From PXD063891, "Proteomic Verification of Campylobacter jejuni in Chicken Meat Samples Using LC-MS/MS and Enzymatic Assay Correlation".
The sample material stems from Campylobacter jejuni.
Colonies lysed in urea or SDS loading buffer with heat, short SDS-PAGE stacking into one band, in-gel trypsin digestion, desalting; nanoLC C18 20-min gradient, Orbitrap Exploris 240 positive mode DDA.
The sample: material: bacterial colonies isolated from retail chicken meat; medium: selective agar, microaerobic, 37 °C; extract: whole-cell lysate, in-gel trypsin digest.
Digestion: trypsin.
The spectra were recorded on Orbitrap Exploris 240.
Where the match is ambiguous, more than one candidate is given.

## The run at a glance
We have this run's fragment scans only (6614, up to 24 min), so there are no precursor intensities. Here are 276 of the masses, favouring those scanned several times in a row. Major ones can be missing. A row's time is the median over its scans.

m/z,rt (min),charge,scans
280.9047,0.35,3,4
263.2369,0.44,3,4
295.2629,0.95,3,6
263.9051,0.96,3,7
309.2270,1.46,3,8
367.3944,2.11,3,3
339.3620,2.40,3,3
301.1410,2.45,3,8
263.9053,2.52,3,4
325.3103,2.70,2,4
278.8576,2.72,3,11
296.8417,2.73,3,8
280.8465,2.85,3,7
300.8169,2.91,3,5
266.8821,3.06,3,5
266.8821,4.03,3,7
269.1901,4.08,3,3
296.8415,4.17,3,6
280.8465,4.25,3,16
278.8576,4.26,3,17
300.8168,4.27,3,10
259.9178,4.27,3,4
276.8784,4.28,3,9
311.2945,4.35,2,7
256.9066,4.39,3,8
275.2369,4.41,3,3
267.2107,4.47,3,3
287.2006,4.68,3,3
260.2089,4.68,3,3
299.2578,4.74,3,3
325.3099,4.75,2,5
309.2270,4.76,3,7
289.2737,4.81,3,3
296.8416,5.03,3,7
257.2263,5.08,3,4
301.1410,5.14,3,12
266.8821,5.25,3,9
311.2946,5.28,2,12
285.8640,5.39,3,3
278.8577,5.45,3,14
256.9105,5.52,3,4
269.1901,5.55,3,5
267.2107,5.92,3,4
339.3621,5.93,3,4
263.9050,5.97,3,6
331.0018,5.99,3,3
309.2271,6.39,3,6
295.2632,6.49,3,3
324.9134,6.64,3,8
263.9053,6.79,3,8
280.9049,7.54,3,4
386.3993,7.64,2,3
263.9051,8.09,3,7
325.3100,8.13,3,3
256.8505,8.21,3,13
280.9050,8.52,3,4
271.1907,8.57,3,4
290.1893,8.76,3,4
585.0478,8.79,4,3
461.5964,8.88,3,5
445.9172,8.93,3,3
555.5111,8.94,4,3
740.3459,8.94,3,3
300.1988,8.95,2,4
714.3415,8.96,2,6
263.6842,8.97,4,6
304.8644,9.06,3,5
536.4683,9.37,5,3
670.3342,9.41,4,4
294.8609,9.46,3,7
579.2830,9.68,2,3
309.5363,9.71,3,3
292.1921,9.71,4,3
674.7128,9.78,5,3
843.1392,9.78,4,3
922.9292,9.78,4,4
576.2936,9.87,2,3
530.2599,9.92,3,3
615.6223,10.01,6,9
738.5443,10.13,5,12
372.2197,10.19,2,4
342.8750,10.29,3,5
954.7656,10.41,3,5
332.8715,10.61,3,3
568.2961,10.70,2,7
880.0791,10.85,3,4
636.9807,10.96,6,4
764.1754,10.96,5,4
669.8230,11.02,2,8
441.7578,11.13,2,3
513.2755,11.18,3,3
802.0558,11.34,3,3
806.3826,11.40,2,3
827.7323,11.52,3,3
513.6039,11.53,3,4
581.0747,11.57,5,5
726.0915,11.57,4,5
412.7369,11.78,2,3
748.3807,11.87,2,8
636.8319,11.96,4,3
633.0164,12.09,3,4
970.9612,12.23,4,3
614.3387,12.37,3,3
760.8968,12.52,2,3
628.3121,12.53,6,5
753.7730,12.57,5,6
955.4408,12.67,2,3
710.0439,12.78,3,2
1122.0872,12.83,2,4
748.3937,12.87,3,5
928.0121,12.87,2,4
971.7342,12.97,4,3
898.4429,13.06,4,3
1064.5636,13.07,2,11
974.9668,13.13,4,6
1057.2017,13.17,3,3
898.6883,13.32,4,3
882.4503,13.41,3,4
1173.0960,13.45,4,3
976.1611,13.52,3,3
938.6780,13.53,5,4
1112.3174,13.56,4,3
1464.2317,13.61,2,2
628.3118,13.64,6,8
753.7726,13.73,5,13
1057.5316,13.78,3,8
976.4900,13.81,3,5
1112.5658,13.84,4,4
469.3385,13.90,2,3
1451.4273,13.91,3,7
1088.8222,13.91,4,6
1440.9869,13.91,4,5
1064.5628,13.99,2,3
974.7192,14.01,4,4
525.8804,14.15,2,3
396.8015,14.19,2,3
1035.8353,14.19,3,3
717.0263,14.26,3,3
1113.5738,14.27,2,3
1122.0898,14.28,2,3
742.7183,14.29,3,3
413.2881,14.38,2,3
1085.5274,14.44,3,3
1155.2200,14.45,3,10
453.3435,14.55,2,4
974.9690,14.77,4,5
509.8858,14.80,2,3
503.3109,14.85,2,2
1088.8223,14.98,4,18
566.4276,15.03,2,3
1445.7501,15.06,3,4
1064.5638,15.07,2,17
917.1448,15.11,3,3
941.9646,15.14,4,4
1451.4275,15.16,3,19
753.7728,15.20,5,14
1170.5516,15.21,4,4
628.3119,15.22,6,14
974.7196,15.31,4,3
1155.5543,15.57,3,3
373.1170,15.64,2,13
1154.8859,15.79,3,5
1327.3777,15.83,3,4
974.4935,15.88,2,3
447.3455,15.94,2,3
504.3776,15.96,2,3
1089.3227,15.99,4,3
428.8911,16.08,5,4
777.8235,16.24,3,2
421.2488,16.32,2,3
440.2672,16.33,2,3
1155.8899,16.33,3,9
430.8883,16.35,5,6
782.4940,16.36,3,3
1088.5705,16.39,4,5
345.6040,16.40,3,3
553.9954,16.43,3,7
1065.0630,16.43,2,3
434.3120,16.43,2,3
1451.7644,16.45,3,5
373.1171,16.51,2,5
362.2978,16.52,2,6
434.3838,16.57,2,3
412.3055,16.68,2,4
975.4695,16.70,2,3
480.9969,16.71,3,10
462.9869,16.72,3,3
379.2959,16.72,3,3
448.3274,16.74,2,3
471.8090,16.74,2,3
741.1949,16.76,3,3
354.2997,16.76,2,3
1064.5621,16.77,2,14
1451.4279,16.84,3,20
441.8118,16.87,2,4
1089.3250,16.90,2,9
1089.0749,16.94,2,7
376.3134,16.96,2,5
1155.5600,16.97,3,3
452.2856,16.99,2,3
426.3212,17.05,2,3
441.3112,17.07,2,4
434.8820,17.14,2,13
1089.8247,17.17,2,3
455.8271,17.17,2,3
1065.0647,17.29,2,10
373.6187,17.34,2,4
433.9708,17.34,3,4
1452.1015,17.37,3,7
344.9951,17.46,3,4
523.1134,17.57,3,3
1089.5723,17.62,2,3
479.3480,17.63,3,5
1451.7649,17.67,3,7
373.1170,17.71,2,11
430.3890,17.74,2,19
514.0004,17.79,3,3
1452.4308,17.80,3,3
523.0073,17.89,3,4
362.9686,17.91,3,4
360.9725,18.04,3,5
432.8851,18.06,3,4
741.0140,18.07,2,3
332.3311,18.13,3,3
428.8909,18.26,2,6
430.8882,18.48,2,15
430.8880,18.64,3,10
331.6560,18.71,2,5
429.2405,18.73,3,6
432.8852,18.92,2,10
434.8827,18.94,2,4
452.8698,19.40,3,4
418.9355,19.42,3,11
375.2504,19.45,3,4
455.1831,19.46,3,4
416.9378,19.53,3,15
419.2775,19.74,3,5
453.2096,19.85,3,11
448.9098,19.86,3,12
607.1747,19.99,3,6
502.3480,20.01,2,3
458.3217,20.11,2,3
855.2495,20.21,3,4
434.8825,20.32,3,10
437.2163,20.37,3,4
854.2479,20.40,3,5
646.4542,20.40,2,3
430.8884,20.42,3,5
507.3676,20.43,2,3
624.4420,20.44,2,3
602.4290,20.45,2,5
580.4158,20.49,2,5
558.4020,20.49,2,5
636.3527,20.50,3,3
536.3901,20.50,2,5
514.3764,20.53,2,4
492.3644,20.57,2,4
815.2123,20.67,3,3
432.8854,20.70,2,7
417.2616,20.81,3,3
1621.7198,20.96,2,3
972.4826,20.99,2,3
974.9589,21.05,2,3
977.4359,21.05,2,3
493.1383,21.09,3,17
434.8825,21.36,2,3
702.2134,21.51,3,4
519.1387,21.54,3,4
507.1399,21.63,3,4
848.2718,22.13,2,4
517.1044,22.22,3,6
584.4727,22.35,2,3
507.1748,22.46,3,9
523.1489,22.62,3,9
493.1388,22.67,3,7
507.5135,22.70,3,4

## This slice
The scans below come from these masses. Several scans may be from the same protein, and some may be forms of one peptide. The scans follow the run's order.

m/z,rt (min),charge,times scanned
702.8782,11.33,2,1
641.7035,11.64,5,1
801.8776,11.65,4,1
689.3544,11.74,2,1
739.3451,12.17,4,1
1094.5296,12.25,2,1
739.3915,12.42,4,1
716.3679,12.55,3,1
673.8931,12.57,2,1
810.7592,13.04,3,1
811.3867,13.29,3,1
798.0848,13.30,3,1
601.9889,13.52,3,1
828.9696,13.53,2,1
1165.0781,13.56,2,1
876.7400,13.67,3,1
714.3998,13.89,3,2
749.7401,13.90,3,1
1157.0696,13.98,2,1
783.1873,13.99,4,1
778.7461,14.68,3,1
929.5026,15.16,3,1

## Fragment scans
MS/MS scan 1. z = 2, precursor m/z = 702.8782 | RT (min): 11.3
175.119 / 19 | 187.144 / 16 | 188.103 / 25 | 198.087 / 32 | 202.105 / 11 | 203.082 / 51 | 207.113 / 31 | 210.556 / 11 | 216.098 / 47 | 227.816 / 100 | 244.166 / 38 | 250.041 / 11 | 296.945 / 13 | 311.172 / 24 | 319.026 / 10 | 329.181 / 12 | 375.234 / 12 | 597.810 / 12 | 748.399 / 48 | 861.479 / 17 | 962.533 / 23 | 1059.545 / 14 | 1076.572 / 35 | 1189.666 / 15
Peptide candidates:
- NTLNTLYNNLPK: confident, 99%
Source protein: Lipoprotein (E7S49_05505, A0A5Y9KNK9)
Annotation: a2 at 188.103 | b2-H2O at 198.087 | b2 at 216.098 | y2 at 244.166 | b3-H2O at 311.172 | b3 at 329.181 | y6 at 748.399 | y7 at 861.479 | y8 at 962.533 | y9-NH3 at 1059.545 | y9 at 1076.572 | y10 at 1189.666

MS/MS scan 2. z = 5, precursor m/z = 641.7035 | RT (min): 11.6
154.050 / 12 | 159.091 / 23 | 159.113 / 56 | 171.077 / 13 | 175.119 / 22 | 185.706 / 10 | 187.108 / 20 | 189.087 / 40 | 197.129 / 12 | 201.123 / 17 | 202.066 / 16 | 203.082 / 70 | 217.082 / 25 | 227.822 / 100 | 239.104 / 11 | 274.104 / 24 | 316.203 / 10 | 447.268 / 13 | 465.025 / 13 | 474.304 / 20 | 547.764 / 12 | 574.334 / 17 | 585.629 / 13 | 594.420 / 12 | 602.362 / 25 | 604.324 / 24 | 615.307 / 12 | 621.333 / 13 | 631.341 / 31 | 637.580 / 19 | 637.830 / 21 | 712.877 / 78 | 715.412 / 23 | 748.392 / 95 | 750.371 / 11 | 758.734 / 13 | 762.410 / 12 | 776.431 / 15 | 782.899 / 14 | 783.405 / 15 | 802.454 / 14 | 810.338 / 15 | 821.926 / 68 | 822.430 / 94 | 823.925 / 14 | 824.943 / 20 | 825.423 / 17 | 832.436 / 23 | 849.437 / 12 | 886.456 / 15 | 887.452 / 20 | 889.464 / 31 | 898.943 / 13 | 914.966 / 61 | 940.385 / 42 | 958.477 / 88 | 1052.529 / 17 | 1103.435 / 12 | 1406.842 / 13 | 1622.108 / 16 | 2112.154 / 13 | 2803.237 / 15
Peptide candidates:
- SETDRYGMYSVSGEFAYDRPFLWGSKR: probable, 90%
Source protein: Cytochrome-c oxidase, cbb3-type subunit II (ccoO, A0A6C7UTK5)
Annotation: immonium W at 159.091 | y1 at 175.119 | a2 at 189.087 | b2 at 217.082 | internal SGE at 274.104 | y4 at 447.268 | y10^2+ at 631.341 | y11^2+ at 712.877 | y12^2+ at 748.392 | y13^2+ at 821.926 | y13^2+ iso1 at 822.430 | y14^2+ at 886.456 | y15^2+ at 914.966 | b8 at 940.385 | y16^2+ at 958.477 | b9 at 1103.435

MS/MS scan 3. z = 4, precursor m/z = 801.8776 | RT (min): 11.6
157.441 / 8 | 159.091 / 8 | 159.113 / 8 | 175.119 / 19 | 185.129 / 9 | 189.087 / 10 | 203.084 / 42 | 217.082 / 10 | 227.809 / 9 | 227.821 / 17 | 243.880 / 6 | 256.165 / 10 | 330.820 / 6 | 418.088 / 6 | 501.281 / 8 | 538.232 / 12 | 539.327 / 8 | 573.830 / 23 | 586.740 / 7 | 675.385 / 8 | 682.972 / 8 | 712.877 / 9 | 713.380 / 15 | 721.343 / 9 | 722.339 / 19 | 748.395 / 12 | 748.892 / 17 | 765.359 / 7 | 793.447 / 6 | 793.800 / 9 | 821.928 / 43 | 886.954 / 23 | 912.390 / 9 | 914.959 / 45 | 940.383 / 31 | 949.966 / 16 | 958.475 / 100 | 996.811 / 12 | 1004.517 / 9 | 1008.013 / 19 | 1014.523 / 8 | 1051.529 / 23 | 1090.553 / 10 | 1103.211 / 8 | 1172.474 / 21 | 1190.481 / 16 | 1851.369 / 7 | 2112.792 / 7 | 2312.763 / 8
Same neutral mass as scan 2, at another charge and at about the same time. The peaks in common include scan 2's b2, b8, y1, y11^2+, y12^2+, y13^2+, y15^2+ and y16^2+.
Peptide candidates:
- SETDRYGMYSVSGEFAYDRPFLWGSKR: probable, 90%
Source protein: Cytochrome-c oxidase, cbb3-type subunit II (ccoO, A0A6C7UTK5)
Annotation: immonium W at 159.091 | y1 at 175.119 | a2 at 189.087 | b2 at 217.082 | y9^2+ at 573.830 | b10-H2O^2+ at 586.740 | y11^2+ at 712.877 | y11^2+ iso1 at 713.380 | y12^2+ at 748.395 | y12^2+ iso1 at 748.892 | y13^2+ at 821.928 | a8 at 912.390 | y15^2+ at 914.959 | b8 at 940.383 | y16-NH3^2+ at 949.966 | y16^2+ at 958.475 | y25^3+ at 996.811 | y17^2+ at 1008.013 | y18^2+ at 1051.529 | b10-H2O at 1172.474 | b10 at 1190.481

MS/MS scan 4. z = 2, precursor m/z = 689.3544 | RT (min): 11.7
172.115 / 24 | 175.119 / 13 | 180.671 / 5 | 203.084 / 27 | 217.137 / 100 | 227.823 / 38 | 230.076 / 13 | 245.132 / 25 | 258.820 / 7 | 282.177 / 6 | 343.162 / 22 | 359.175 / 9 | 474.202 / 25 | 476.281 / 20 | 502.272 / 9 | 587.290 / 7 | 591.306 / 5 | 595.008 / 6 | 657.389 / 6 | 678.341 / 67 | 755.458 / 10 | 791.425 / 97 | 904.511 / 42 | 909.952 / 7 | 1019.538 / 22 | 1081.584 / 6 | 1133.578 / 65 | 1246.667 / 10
Peptide candidates:
- MINDIISDSLTR: confident, 99%
Source protein: Small ribosomal subunit protein uS8 (rpsH, Q9PLY5)
Annotation: y1 at 175.119 | a2 at 217.137 | internal ND at 230.076 | b2 at 245.132 | internal IND at 343.162 | b3 at 359.175 | b4 at 474.202 | y4 at 476.281 | b5 at 587.290 | y5 at 591.306 | y6 at 678.341 | y7 at 791.425 | y8 at 904.511 | y9 at 1019.538 | y10 at 1133.578 | y11 at 1246.667

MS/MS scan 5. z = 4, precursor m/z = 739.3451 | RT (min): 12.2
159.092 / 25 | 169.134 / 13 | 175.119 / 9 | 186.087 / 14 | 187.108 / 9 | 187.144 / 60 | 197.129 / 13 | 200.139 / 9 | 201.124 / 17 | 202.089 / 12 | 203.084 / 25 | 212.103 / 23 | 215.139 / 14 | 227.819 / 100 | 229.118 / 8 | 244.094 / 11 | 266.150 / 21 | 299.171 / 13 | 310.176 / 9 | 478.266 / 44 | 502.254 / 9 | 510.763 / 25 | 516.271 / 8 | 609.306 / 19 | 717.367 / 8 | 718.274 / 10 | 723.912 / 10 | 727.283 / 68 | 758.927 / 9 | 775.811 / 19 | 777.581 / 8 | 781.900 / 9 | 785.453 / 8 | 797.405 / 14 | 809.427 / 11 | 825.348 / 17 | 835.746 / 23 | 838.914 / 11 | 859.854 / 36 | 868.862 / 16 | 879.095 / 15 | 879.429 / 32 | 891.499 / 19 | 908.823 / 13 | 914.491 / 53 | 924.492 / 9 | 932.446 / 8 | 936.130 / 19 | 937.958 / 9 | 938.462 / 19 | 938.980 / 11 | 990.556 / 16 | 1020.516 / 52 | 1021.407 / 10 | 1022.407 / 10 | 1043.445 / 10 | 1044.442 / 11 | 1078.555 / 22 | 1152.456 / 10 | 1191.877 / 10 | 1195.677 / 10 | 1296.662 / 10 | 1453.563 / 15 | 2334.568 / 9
Peptide candidates:
- TTDWHENHMWDPVSVVPNSIMPAYK: probable, 90%
Source protein: Cytochrome-c oxidase, cbb3-type subunit II (ccoO, A0A6C7UTK5)
Annotation: immonium W at 159.092 | y2 at 310.176 | y4 at 478.266 | y9-NH3^2+ at 502.254 | y9^2+ at 510.763 | y5 at 609.306 | b11-H2O^2+ at 718.274 | b11^2+ at 727.283 | b12^2+ at 775.811 | y7 at 809.427 | b13^2+ at 825.348 | b14-H2O^2+ at 859.854 | b14^2+ at 868.862 | y9 at 1020.516 | b8 at 1021.407 | b8 iso1 at 1022.407 | b9 at 1152.456 | b11 at 1453.563

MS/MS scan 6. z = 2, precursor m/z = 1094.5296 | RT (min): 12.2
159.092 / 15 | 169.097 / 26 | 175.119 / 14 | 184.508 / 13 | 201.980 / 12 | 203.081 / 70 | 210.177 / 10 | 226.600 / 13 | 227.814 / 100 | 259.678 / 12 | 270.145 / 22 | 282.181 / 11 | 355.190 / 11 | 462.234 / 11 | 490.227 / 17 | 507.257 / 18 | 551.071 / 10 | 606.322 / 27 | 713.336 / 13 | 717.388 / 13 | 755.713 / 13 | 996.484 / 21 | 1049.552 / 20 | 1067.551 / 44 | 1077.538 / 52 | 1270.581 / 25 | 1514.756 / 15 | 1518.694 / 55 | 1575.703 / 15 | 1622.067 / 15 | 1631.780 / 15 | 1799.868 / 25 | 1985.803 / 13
Peptide candidates:
- SSITPAITFNNTDDYYLPR: probable, 90%
Source protein: Outer membrane protein assembly factor BamA (bamA, A0A5T2BB26)
Annotation: y1 at 175.119 | b3-H2O at 270.145 | internal PAI at 282.181 | y10 at 1270.581 | y12 at 1518.694 | y13 at 1631.780 | y15 at 1799.868

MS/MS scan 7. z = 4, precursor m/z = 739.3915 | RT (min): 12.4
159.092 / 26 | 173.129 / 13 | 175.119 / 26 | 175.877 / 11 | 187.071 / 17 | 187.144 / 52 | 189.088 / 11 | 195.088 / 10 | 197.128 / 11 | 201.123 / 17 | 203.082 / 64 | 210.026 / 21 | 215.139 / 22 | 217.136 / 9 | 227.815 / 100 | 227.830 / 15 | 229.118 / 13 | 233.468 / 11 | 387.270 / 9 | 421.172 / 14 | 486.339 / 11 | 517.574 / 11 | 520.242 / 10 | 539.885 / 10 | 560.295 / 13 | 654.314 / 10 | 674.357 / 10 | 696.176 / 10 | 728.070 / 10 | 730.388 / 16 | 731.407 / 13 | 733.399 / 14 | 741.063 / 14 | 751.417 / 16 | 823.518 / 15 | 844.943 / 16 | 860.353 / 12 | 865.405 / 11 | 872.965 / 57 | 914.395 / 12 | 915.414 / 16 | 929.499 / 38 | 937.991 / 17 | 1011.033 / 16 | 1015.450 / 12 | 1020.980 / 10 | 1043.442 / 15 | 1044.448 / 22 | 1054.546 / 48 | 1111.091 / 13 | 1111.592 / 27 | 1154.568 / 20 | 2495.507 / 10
Peptide candidates:
- LTSGFEVISYIGGEGHNLQEHSIVLVR: probable, 90%
Source protein: Small ribosomal subunit protein uS12 (rpsL, Q9PI18)
Annotation: y1 at 175.119 | a2 at 187.144 | b2-H2O at 197.128 | b2 at 215.139 | y3 at 387.270 | internal SGFE at 421.172 | y4 at 486.339 | y18^3+ at 674.357 | y20^3+ at 741.063 | y13^2+ at 751.417 | y7 at 823.518 | y16^2+ at 872.965 | y17^2+ at 929.499 | y18^2+ at 1011.033 | y19^2+ at 1054.546 | y20^2+ at 1111.091 | y20^2+ iso1 at 1111.592

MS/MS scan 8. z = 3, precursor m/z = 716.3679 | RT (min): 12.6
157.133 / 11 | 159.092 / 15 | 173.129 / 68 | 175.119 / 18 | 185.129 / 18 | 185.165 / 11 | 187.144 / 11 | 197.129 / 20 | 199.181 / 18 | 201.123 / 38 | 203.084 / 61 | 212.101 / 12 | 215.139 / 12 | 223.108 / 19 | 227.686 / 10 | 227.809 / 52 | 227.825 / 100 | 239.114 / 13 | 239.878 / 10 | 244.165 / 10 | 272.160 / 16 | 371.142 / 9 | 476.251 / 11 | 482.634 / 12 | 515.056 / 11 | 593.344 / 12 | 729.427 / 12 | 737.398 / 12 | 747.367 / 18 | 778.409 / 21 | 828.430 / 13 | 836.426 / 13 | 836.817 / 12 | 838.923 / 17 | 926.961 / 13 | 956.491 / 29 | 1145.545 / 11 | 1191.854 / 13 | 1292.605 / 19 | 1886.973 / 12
Peptide candidates:
- SLAAQALSIFGDHQDIYAAR: probable, 90%
Source protein: Pyruvate:ferredoxin (Flavodoxin) oxidoreductase (nifJ, A0A5T0NAI3)
Annotation: a2 at 173.129 | y1 at 175.119 | b2 at 201.123 | a3 at 244.165 | b3 at 272.160 | y5 at 593.344 | y7 at 836.426 | y15^2+ at 838.923 | y10 at 1145.545 | y11 at 1292.605

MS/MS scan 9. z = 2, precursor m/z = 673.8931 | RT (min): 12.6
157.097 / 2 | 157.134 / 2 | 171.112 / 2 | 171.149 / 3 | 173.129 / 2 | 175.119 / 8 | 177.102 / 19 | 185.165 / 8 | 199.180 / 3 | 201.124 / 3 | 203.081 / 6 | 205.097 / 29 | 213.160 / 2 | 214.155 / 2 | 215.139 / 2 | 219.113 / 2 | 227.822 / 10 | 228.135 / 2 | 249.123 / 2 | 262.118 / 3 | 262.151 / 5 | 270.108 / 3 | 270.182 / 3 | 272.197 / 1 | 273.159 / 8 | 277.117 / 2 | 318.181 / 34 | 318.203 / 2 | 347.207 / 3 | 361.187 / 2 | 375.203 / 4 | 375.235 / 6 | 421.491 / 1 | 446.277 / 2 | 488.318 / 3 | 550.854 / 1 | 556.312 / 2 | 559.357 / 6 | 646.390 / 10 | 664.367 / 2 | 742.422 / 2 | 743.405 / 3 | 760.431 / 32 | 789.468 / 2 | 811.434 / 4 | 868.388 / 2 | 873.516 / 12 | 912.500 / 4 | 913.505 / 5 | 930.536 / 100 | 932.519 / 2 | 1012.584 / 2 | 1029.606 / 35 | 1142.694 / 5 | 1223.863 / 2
Peptide candidates:
- GFLVGINSAILSR: confident, 99%
Source protein: Do family serine endopeptidase (GRO02_02835, A0A6F9MS10)
Annotation: internal VG at 157.097 | internal GI at 171.112 | internal LS-CO at 173.129 | y1 at 175.119 | a2 at 177.102 | internal LV-CO at 185.165 | internal LS at 201.124 | b2 at 205.097 | internal LV at 213.160 | internal IN at 228.135 | y2 at 262.151 | internal LVG at 270.182 | b3 at 318.181 | y3 at 375.235 | y4 at 488.318 | y5 at 559.357 | y6 at 646.390 | y7-H2O at 742.422 | y7-NH3 at 743.405 | y7 at 760.431 | y8 at 873.516 | y9-NH3 at 913.505 | y9 at 930.536 | y10-NH3 at 1012.584 | y10 at 1029.606 | y11 at 1142.694

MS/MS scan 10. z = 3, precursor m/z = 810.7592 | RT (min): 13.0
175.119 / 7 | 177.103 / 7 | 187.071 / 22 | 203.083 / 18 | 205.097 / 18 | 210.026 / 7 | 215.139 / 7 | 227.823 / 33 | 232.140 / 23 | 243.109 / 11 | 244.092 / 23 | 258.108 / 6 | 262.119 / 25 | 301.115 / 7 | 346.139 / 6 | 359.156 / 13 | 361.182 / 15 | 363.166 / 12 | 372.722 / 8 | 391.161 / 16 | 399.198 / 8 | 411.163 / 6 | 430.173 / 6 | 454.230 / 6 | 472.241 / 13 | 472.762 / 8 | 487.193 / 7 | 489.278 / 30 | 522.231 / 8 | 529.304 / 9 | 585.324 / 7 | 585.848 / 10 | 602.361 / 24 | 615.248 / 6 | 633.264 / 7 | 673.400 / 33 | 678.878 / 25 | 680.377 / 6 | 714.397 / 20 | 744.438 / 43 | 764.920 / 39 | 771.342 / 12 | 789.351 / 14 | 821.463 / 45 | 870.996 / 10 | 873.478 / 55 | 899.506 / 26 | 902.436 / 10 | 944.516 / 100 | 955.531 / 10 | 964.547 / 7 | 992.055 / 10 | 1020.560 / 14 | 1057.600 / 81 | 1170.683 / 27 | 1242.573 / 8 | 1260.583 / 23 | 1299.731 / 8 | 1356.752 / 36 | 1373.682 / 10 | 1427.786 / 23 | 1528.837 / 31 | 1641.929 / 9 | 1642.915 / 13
Peptide candidates:
- FGGEGGQGVITAGEILAEAAIKEGR: confident, 99%
Source protein: 2-oxoglutarate:acceptor oxidoreductase (oorC, A0A5T1QVN3)
Annotation: y1 at 175.119 | a2 at 177.103 | internal GE at 187.071 | b2 at 205.097 | internal IT at 215.139 | y2 at 232.140 | internal GGQ at 243.109 | internal GGE at 244.092 | internal AGE at 258.108 | b3 at 262.119 | internal GGEG at 301.115 | internal TAGE at 359.156 | y3 at 361.182 | a4 at 363.166 | y7^2+ at 372.722 | b4 at 391.161 | b5-H2O at 430.173 | y9^2+ at 472.762 | b6-H2O at 487.193 | y4 at 489.278 | y10^2+ at 529.304 | y11^2+ at 585.848 | y5 at 602.361 | b7-H2O at 615.248 | b7 at 633.264 | y6 at 673.400 | y13^2+ at 678.878 | y14^2+ at 714.397 | y7 at 744.438 | y15^2+ at 764.920 | b9-H2O at 771.342 | b9 at 789.351 | y16^2+ at 821.463 | y17^2+ at 870.996 | y8 at 873.478 | y18^2+ at 899.506 | b10 at 902.436 | y9 at 944.516 | y20^2+ at 992.055 | y21^2+ at 1020.560 | y10 at 1057.600 | y11 at 1170.683 | b14-H2O at 1242.573 | b14 at 1260.583 | y12 at 1299.731 | y13 at 1356.752 | b15 at 1373.682 | y14 at 1427.786 | y15 at 1528.837 | y16 at 1641.929

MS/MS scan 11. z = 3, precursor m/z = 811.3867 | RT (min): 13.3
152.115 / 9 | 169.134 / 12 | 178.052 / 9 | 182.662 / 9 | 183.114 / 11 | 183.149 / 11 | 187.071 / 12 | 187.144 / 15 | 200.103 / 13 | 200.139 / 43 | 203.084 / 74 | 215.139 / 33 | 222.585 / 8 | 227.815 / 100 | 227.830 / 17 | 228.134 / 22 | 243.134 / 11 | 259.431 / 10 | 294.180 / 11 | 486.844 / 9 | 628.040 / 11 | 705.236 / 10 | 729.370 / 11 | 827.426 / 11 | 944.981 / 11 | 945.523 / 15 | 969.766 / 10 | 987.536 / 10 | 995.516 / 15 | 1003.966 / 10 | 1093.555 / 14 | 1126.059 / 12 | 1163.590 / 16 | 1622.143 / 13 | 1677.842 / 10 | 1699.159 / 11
Peptide candidates:
- NISDTEVSEFFAPMLRGEDFK: probable, 90%
Source protein: Peptidylprolyl isomerase (F2N06_01205, A0A698FEM7)
Annotation: a2 at 200.139 | b2 at 228.134 | y2 at 294.180 | y12^2+ at 729.370 | y8 at 995.516 | b18-NH3^2+ at 1003.966 | y10 at 1163.590

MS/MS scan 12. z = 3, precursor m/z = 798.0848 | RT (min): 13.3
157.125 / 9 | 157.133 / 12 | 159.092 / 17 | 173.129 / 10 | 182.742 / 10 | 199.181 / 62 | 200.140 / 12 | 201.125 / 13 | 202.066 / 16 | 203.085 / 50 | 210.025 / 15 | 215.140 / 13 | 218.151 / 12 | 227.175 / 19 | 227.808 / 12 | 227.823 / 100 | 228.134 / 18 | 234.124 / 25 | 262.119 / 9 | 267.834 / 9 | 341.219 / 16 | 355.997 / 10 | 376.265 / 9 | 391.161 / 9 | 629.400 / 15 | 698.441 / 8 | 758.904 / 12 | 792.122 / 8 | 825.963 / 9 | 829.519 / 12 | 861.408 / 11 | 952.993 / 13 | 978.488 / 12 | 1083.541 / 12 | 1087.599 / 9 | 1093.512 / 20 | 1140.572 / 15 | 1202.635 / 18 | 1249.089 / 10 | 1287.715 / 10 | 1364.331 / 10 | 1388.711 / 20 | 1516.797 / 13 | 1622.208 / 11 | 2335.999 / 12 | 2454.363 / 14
Peptide candidates:
- ILNFESATKWDEESILNALAK: confident, 99%
Source protein: Polyribonucleotide nucleotidyltransferase (LZC39_11825, A0AAW5EJ36)
Annotation: immonium W at 159.092 | a2 at 199.181 | y2-H2O at 200.140 | y2-NH3 at 201.125 | y2 at 218.151 | b2 at 227.175 | b3 at 341.219 | internal NFE at 391.161 | y6 at 629.400 | y13^2+ at 758.904 | y8 at 829.519 | y17^2+ at 952.993 | y19^2+ at 1083.541 | y10 at 1087.599 | y11 at 1202.635 | y12 at 1388.711 | y13 at 1516.797

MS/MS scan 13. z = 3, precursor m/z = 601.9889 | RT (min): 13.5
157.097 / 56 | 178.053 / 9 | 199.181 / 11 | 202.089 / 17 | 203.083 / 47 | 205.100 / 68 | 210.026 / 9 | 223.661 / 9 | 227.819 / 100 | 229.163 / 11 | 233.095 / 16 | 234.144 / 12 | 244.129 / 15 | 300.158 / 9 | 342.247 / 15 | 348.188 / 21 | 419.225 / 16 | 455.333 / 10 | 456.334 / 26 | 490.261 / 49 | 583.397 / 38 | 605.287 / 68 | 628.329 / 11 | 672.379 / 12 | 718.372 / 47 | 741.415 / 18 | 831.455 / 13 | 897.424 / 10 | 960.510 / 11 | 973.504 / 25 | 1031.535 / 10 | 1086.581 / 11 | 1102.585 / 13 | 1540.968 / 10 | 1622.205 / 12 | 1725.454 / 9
Peptide candidates:
- TMIDKLAAELLDAANSK: confident, 99%
Source protein: Small ribosomal subunit protein uS7 (rpsG, Q9PI17)
Annotation: a2 at 205.100 | b2 at 233.095 | y2 at 234.144 | internal DK at 244.129 | y3 at 348.188 | y4 at 419.225 | y5 at 490.261 | y6 at 605.287 | y13^2+ at 672.379 | y7 at 718.372 | y8 at 831.455 | b9 at 973.504 | y10 at 1031.535 | b10 at 1086.581

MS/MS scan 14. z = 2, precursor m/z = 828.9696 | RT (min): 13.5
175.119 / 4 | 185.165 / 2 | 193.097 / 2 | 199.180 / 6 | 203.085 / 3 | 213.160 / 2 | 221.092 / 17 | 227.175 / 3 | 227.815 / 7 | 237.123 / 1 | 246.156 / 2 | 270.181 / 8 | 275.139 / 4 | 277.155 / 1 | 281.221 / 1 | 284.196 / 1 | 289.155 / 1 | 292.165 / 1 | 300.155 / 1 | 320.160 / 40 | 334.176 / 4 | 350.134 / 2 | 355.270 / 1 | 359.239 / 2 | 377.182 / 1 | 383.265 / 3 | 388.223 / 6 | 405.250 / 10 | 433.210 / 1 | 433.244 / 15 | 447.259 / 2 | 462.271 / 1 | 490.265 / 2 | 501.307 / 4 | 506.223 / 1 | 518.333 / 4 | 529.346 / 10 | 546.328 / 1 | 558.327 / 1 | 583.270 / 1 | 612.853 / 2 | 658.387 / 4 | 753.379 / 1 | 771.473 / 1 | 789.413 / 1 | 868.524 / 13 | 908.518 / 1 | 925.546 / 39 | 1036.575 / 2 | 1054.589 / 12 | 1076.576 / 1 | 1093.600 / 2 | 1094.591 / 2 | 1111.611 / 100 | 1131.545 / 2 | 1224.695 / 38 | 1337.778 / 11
Peptide candidates:
- YGVLIGEGPLEGLLAR: confident, 99%
Source protein: Thiol peroxidase (F2N15_04565, A0A6C7UKE3)
Annotation: y1 at 175.119 | internal VL-CO at 185.165 | a2 at 193.097 | internal LI-CO at 199.180 | internal VL at 213.160 | b2 at 221.092 | internal LI at 227.175 | y2 at 246.156 | internal GVL at 270.181 | internal LIG at 284.196 | a3 at 292.165 | internal IGE at 300.155 | b3 at 320.160 | y3 at 359.239 | internal GVLI at 383.265 | a4 at 405.250 | b4 at 433.244 | a5 at 518.333 | y5 at 529.346 | b5 at 546.328 | y12^2+ at 612.853 | y6 at 658.387 | y7 at 771.473 | b8 at 789.413 | y8 at 868.524 | y9-NH3 at 908.518 | y9 at 925.546 | y10-H2O at 1036.575 | y10 at 1054.589 | y11-H2O at 1093.600 | y11-NH3 at 1094.591 | y11 at 1111.611 | y12 at 1224.695 | y13 at 1337.778

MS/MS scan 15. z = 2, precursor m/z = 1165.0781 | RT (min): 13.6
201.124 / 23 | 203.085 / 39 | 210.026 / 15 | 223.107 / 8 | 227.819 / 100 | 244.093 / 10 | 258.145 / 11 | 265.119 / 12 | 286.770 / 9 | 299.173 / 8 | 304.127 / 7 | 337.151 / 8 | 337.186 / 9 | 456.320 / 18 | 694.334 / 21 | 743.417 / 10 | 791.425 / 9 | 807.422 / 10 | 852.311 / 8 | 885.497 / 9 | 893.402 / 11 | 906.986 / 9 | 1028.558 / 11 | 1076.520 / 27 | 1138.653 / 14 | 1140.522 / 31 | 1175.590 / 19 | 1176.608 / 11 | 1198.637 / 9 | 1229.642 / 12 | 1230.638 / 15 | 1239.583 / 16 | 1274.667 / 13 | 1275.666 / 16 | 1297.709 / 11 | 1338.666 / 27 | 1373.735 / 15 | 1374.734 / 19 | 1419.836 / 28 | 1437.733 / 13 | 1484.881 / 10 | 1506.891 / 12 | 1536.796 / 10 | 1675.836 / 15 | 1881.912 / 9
Peptide candidates:
- VASYNGAEVVVVSMDLPFAM(ox)GR with an M+1 precursor: likely, 80%
- VASYN(deam)GAEVVVVSMDLPFAM(ox)GR: unlikely, 10%
Deamidation and a 13C precursor both add about 1 Da.
Source protein: Thiol peroxidase (F2N15_04565, A0A6C7UKE3)
Annotation for the first candidate: b3 at 258.145 | y6 at 694.334 | y7 at 807.422 | y10-CH4SO at 1076.520 | y10 at 1140.522 | y11-CH4SO at 1175.590 | y11 at 1239.583 | y12-CH4SO at 1274.667 | b13 at 1275.666 | y12 at 1338.666 | y13-CH4SO at 1373.735 | y13-CH4SO iso1 at 1374.734 | y13 at 1437.733 | y14 at 1536.796

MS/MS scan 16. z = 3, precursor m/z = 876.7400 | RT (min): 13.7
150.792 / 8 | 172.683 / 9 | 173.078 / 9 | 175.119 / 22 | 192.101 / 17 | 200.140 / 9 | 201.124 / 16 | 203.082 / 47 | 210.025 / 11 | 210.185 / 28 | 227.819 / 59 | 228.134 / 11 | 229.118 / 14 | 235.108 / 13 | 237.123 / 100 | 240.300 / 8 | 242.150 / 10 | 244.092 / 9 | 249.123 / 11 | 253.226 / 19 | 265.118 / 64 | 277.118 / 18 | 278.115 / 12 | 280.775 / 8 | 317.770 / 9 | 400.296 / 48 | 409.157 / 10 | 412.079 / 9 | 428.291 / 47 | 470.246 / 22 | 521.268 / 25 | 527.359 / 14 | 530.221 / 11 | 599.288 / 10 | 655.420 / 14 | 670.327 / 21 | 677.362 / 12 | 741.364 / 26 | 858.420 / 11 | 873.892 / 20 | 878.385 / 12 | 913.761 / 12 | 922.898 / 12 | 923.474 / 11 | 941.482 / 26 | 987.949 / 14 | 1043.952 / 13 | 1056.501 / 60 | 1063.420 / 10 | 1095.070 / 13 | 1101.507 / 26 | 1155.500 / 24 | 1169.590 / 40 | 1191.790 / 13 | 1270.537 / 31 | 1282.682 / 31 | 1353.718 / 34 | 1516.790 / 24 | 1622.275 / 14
Peptide candidates:
- TYFEYNMYYALIDSLAAEHSAR: confident, 99%
Source protein: ATP synthase gamma chain (atpG, Q9PJ20)
Annotation: y1 at 175.119 | a2 at 237.123 | b2 at 265.118 | internal YNM at 409.157 | y4 at 470.246 | y5 at 599.288 | y6 at 670.327 | y13^2+ at 677.362 | y7 at 741.364 | y9-H2O at 923.474 | y9 at 941.482 | y10 at 1056.501 | y11 at 1169.590 | y12 at 1282.682 | y13 at 1353.718 | y14 at 1516.790

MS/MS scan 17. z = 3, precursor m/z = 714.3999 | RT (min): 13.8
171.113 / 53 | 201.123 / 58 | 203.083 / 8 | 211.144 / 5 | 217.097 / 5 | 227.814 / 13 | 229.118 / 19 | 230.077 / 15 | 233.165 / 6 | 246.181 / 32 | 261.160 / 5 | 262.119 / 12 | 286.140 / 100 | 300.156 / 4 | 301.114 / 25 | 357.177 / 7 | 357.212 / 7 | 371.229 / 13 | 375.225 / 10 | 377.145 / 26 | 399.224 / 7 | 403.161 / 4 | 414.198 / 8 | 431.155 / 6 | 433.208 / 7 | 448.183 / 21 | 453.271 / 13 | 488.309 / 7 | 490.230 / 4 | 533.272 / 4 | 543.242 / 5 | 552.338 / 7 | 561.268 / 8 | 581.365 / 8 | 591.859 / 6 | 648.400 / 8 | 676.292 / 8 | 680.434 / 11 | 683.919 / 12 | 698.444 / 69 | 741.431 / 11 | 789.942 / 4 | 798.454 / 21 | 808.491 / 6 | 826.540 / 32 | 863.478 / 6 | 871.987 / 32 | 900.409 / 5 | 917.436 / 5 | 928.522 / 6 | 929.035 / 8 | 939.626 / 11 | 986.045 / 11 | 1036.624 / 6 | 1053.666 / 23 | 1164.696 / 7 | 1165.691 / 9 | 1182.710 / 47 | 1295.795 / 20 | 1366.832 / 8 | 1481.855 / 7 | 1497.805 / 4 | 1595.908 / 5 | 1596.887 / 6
Peptide candidates:
- GIDIFNDAIENIKPLLEVK: confident, 99%
Source protein: Small ribosomal subunit protein uS7 (rpsG, Q9PI17)
Annotation: b2 at 171.113 | internal ID-CO at 201.123 | internal PL at 211.144 | internal ID at 229.118 | internal ND at 230.077 | internal IF-CO at 233.165 | y2 at 246.181 | internal IF at 261.160 | internal FN at 262.119 | b3 at 286.140 | internal DAI at 300.156 | internal NDA at 301.114 | internal IEN at 357.177 | y3-H2O at 357.212 | a4 at 371.229 | y3 at 375.225 | internal FND at 377.145 | b4 at 399.224 | internal NDAI at 414.198 | internal FNDA at 448.183 | internal PLLE at 453.271 | y4 at 488.309 | internal DIFN at 490.230 | internal PLLEV at 552.338 | y10^2+ at 591.859 | y11^2+ at 648.400 | y6-H2O at 680.434 | y12^2+ at 683.919 | y6 at 698.444 | y13^2+ at 741.431 | y14-NH3^2+ at 789.942 | y14^2+ at 798.454 | y7 at 826.540 | y15-NH3^2+ at 863.478 | y15^2+ at 871.987 | y16^2+ at 928.522 | y8 at 939.626 | y17^2+ at 986.045 | y9 at 1053.666 | y10-H2O at 1164.696 | y10-NH3 at 1165.691 | y10 at 1182.710 | y11 at 1295.795 | y12 at 1366.832 | y13 at 1481.855 | y14 at 1595.908

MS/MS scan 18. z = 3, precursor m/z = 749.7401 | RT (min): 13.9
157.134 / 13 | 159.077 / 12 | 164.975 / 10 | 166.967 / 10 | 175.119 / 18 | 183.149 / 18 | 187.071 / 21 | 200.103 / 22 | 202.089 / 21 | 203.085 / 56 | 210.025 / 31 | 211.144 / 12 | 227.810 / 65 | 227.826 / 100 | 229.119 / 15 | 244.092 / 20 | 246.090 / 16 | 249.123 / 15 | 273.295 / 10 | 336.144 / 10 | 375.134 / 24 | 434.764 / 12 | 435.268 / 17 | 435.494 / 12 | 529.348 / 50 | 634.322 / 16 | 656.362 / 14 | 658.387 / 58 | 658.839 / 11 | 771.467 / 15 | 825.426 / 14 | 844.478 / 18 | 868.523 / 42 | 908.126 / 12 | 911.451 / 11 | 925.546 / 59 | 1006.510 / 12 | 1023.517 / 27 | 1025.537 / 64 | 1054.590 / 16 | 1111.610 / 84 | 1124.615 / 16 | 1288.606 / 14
Relative to scan 14, the neutral mass is about 590.27 Da heavier. Shared peaks include that scan's y1, y5, y6, y7, y8, y9, y10 and y11. Shifted by that mass: that scan's b4 to 1023.517 (b9 here).
Peptide candidates:
- EFGEKYGVLIGEGPLEGLLAR: probable, 90%
Source protein: Thiol peroxidase (F2N15_04565, A0A6C7UKE3)
Annotation: y1 at 175.119 | internal GEG at 244.092 | a2 at 249.123 | y8^2+ at 434.764 | y5 at 529.348 | y6 at 658.387 | y7 at 771.467 | y8 at 868.523 | y9 at 925.546 | b9 at 1023.517 | y10 at 1054.590 | y11 at 1111.610

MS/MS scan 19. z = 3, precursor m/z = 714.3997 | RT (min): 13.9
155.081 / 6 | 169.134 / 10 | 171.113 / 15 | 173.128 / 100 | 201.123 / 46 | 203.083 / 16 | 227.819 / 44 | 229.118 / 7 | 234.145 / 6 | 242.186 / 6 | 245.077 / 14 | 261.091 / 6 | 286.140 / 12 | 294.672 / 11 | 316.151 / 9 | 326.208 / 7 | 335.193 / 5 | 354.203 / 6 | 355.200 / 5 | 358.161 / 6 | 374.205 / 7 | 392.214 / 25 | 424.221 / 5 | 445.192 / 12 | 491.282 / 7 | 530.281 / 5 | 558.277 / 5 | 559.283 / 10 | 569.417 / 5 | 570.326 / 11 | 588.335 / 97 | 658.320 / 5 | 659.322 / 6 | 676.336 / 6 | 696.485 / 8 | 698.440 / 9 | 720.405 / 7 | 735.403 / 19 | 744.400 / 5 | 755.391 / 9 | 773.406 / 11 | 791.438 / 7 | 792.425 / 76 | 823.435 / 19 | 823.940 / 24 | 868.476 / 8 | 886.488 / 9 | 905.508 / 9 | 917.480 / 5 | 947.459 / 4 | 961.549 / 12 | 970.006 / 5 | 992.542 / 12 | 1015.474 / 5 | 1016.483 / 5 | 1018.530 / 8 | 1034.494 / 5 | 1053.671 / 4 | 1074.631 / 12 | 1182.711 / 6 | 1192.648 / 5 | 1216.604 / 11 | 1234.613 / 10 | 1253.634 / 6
The same precursor as scan 17 and at about the same time. Recurring here: scan 17's b2, b3, y6, y9 and y10.
Peptide candidates:
- GIDIFNDAIENIKPLLEVK: probable, 90%
Source protein: Small ribosomal subunit protein uS7 (rpsG, Q9PI17)
Annotation: b2 at 171.113 | b3 at 286.140 | y6 at 698.440 | y9 at 1053.671 | y10 at 1182.711

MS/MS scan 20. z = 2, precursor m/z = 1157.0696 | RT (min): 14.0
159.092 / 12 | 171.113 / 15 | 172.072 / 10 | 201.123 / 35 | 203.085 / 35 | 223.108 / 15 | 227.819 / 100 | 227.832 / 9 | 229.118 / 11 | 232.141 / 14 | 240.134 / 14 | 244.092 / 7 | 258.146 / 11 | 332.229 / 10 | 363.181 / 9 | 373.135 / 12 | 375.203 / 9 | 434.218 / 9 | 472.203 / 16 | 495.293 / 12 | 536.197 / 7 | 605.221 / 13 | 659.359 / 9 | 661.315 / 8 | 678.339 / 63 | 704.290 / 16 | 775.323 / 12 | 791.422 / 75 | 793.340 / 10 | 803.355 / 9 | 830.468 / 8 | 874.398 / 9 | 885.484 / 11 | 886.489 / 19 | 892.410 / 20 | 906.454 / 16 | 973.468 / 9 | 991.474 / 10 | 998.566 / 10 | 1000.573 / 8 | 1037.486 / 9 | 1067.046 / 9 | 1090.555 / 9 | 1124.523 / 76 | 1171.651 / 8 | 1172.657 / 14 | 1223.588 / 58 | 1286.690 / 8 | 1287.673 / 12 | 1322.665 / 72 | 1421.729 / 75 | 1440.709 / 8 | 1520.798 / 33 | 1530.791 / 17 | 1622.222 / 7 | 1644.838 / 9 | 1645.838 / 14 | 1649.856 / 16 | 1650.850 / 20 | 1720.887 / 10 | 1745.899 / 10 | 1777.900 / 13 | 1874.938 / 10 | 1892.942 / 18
Peptide candidates:
- VASYN(deam)GAEVVVVSMDLPFAMGR: confident, 99%
Source protein: Thiol peroxidase (F2N15_04565, A0A6C7UKE3)
Annotation: b2 at 171.113 | internal EV-CO at 201.123 | internal AM at 203.085 | internal EV at 229.118 | y2 at 232.141 | b3-H2O at 240.134 | internal N(deam)GA at 244.092 | b3 at 258.146 | y3 at 363.181 | internal N(deam)GAE at 373.135 | y4 at 434.218 | y6-NH3 at 661.315 | y6 at 678.339 | b8-H2O at 775.323 | y7 at 791.422 | b8 at 793.340 | b9-H2O at 874.398 | b9 at 892.410 | y8 at 906.454 | b10-H2O at 973.468 | b10 at 991.474 | y9 at 1037.486 | b11 at 1090.555 | y10 at 1124.523 | y11 at 1223.588 | y12 at 1322.665 | y13 at 1421.729 | y14 at 1520.798 | y15 at 1649.856 | y15 iso1 at 1650.850 | y16 at 1720.887 | y17 at 1777.900 | y18-H2O at 1874.938 | y18 at 1892.942

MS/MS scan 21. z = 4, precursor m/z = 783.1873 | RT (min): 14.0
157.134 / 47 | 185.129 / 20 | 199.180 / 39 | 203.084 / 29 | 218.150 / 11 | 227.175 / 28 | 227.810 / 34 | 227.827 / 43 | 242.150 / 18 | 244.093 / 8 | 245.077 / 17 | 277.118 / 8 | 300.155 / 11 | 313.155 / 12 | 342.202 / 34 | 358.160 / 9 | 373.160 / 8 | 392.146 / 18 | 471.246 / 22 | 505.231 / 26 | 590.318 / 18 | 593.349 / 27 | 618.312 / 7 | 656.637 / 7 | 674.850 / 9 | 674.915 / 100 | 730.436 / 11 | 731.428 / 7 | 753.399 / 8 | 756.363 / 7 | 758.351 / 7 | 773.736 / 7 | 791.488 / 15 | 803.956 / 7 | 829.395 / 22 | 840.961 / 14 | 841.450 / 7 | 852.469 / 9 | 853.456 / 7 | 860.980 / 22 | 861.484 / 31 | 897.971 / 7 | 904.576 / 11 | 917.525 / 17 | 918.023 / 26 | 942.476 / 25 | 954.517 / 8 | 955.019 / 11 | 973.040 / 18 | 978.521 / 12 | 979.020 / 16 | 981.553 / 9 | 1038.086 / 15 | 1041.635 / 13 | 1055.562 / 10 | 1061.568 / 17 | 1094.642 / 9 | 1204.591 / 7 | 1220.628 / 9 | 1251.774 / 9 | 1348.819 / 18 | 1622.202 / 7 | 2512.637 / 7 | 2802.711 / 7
Peptide candidates:
- AIETDLGELILQLNEEPPLHIVVPAIHR: confident, 99%
Source protein: Iron-sulfur cluster-binding protein (APU83_07290, A0A5T0Z8W9)
Annotation: a2 at 157.134 | b2 at 185.129 | internal LI-CO at 199.180 | internal LI at 227.175 | internal LQ at 242.150 | internal NE at 244.093 | internal LGE at 300.155 | y5 at 593.349 | y12^2+ at 674.915 | y13-H2O^2+ at 730.436 | y7 at 791.488 | y14^2+ at 803.956 | b8 at 829.395 | y15-NH3^2+ at 852.469 | y15^2+ at 860.980 | y15^2+ iso1 at 861.484 | y8 at 904.576 | y16^2+ at 917.525 | y16^2+ iso1 at 918.023 | b9 at 942.476 | y17-NH3^2+ at 973.040 | y17^2+ at 981.553 | y18^2+ at 1038.086 | y9 at 1041.635 | b10 at 1055.562 | y19^2+ at 1094.642 | y11 at 1251.774 | y12 at 1348.819

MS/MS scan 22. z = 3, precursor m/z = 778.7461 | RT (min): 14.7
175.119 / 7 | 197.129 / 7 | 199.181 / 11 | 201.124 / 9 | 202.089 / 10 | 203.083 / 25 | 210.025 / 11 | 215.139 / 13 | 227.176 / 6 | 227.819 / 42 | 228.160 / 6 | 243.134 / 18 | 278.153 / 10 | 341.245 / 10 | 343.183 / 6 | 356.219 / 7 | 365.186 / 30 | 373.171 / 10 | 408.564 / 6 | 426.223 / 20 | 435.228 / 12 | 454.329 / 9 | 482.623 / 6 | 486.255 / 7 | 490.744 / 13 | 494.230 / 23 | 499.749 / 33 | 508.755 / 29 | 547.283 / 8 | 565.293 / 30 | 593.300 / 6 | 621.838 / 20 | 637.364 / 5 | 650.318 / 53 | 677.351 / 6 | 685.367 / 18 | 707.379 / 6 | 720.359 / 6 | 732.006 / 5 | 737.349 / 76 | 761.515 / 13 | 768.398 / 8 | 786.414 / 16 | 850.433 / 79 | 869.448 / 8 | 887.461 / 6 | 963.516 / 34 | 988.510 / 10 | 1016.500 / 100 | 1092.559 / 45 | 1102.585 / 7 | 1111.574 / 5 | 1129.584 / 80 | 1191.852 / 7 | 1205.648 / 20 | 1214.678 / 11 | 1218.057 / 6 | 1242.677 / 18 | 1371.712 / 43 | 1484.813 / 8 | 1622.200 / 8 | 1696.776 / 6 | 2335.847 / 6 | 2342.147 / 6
Peptide candidates:
- ARQESITTELIEIISGVESMK: confident, 99%
Source protein: ATP synthase gamma chain (atpG, Q9PJ20)
Annotation: internal IT-H2O at 197.129 | internal LI-CO at 199.181 | internal SI at 201.124 | internal IT at 215.139 | internal LI at 227.176 | internal EL at 243.134 | y2 at 278.153 | b6^2+ at 343.183 | internal ELI at 356.219 | y3 at 365.186 | internal SGVE at 373.171 | b8-H2O^2+ at 435.228 | y4 at 494.230 | b9-H2O^2+ at 499.749 | b9^2+ at 508.755 | b10^2+ at 565.293 | y5 at 593.300 | b11^2+ at 621.838 | y6 at 650.318 | b12-H2O^2+ at 677.351 | b6 at 685.367 | y7 at 737.349 | b7-H2O at 768.398 | b7 at 786.414 | y8 at 850.433 | b8-H2O at 869.448 | b8 at 887.461 | y9 at 963.516 | a9 at 988.510 | b9 at 1016.500 | y10 at 1092.559 | b10-H2O at 1111.574 | b10 at 1129.584 | y11 at 1205.648 | a11 at 1214.678 | b11 at 1242.677 | b12 at 1371.712 | b13 at 1484.813

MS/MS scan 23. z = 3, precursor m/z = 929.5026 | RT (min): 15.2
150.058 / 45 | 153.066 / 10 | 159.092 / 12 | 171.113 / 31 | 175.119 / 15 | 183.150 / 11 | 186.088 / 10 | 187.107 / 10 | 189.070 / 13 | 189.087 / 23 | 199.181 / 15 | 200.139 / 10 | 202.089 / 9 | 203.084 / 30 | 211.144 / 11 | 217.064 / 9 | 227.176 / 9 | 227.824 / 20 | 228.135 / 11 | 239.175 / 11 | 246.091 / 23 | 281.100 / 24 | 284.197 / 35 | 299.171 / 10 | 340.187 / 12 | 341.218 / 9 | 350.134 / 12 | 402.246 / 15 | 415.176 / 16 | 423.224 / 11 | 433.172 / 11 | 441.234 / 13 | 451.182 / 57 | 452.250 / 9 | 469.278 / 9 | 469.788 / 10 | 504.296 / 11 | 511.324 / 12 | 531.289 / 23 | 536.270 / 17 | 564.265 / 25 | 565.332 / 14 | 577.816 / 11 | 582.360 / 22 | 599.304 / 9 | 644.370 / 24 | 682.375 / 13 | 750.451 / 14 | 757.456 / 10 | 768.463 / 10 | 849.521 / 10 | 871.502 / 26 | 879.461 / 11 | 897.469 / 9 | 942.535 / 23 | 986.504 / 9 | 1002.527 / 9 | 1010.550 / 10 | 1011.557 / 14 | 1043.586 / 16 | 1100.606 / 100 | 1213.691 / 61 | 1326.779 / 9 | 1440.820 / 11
Peptide candidates:
- TSFDIPIETLQTNIIGTANILENIR: confident, 99%
Source protein: GDP-mannose 4,6-dehydratase (F2N15_07730, A0A6C7ULW9)
Annotation: y1 at 175.119 | b2 at 189.087 | internal IIG at 284.197 | internal ANI at 299.171 | internal PIE at 340.187 | internal NII at 341.218 | internal SFD at 350.134 | y3 at 402.246 | b4-H2O at 433.172 | internal PIET at 441.234 | b4 at 451.182 | y4 at 531.289 | a5 at 536.270 | b5 at 564.265 | y5 at 644.370 | internal PIETLQ at 682.375 | y6 at 757.456 | y7 at 871.502 | y8 at 942.535 | y9 at 1043.586 | y10 at 1100.606 | y11 at 1213.691 | y12 at 1326.779 | y13 at 1440.820

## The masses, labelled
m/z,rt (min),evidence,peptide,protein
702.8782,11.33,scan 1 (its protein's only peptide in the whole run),NTLNTLYNNLPK,Lipoprotein (A0A5Y9KNK9) (rests on one peptide)
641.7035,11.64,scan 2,SETDRYGMYSVSGEFAYDRPFLWGSKR,ccoO
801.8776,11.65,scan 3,SETDRYGMYSVSGEFAYDRPFLWGSKR,ccoO
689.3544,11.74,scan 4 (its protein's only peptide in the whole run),MINDIISDSLTR,rpsH (rests on one peptide)
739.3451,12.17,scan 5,TTDWHENHMWDPVSVVPNSIMPAYK,ccoO
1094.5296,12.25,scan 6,SSITPAITFNNTDDYYLPR,bamA
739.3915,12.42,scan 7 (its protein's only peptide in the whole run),LTSGFEVISYIGGEGHNLQEHSIVLVR,rpsL (rests on one peptide)
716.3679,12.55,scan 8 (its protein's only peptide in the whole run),SLAAQALSIFGDHQDIYAAR,nifJ (rests on one peptide)
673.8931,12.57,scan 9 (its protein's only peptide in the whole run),GFLVGINSAILSR,Do family serine endopeptidase (A0A6F9MS10) (rests on one peptide)
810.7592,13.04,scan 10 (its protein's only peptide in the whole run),FGGEGGQGVITAGEILAEAAIKEGR,oorC (rests on one peptide)
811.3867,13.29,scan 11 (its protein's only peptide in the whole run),NISDTEVSEFFAPMLRGEDFK,Peptidylprolyl isomerase (A0A698FEM7) (rests on one peptide)
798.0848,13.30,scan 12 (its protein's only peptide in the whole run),ILNFESATKWDEESILNALAK,Polyribonucleotide nucleotidyltransferase (A0AAW5EJ36) (rests on one peptide)
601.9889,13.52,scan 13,TMIDKLAAELLDAANSK,rpsG
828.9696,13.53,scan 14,YGVLIGEGPLEGLLAR,Thiol peroxidase (A0A6C7UKE3)
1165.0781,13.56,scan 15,VASYNGAEVVVVSMDLPFAM(ox)GR with an M+1 precursor (uncertain),Thiol peroxidase (A0A6C7UKE3)
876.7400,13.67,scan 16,TYFEYNMYYALIDSLAAEHSAR,atpG
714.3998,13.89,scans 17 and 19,GIDIFNDAIENIKPLLEVK,rpsG
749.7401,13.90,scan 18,EFGEKYGVLIGEGPLEGLLAR,Thiol peroxidase (A0A6C7UKE3)
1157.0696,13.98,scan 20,VASYN(deam)GAEVVVVSMDLPFAMGR,Thiol peroxidase (A0A6C7UKE3)
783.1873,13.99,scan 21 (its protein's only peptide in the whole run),AIETDLGELILQLNEEPPLHIVVPAIHR,Iron-sulfur cluster-binding protein (A0A5T0Z8W9) (rests on one peptide)
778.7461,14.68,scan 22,ARQESITTELIEIISGVESMK,atpG
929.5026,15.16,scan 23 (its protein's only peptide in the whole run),TSFDIPIETLQTNIIGTANILENIR,"GDP-mannose 4,6-dehydratase (A0A6C7ULW9) (rests on one peptide)"

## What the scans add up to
- Scans 2, 3 and 5: 2 peptides of Cytochrome-c oxidase, cbb3-type subunit II (ccoO, A0A6C7UTK5). These scans cover residues 74-100 and 113-137 of its 221 residues.
- Scans 13, 17 and 19: 2 peptides of Small ribosomal subunit protein uS7 (rpsG, Q9PI17). These scans cover residues 58-76 and 115-131 of its 156 residues.
- Scans 14, 15, 18 and 20: 3 peptides of Thiol peroxidase (F2N15_04565, A0A6C7UKE3). These scans cover residues 70-91 and 111-131 of its 175 residues.
- Scans 16 and 22: 2 peptides of ATP synthase gamma chain (atpG, Q9PJ20). These scans cover residues 228-249 and 274-294 of its 294 residues.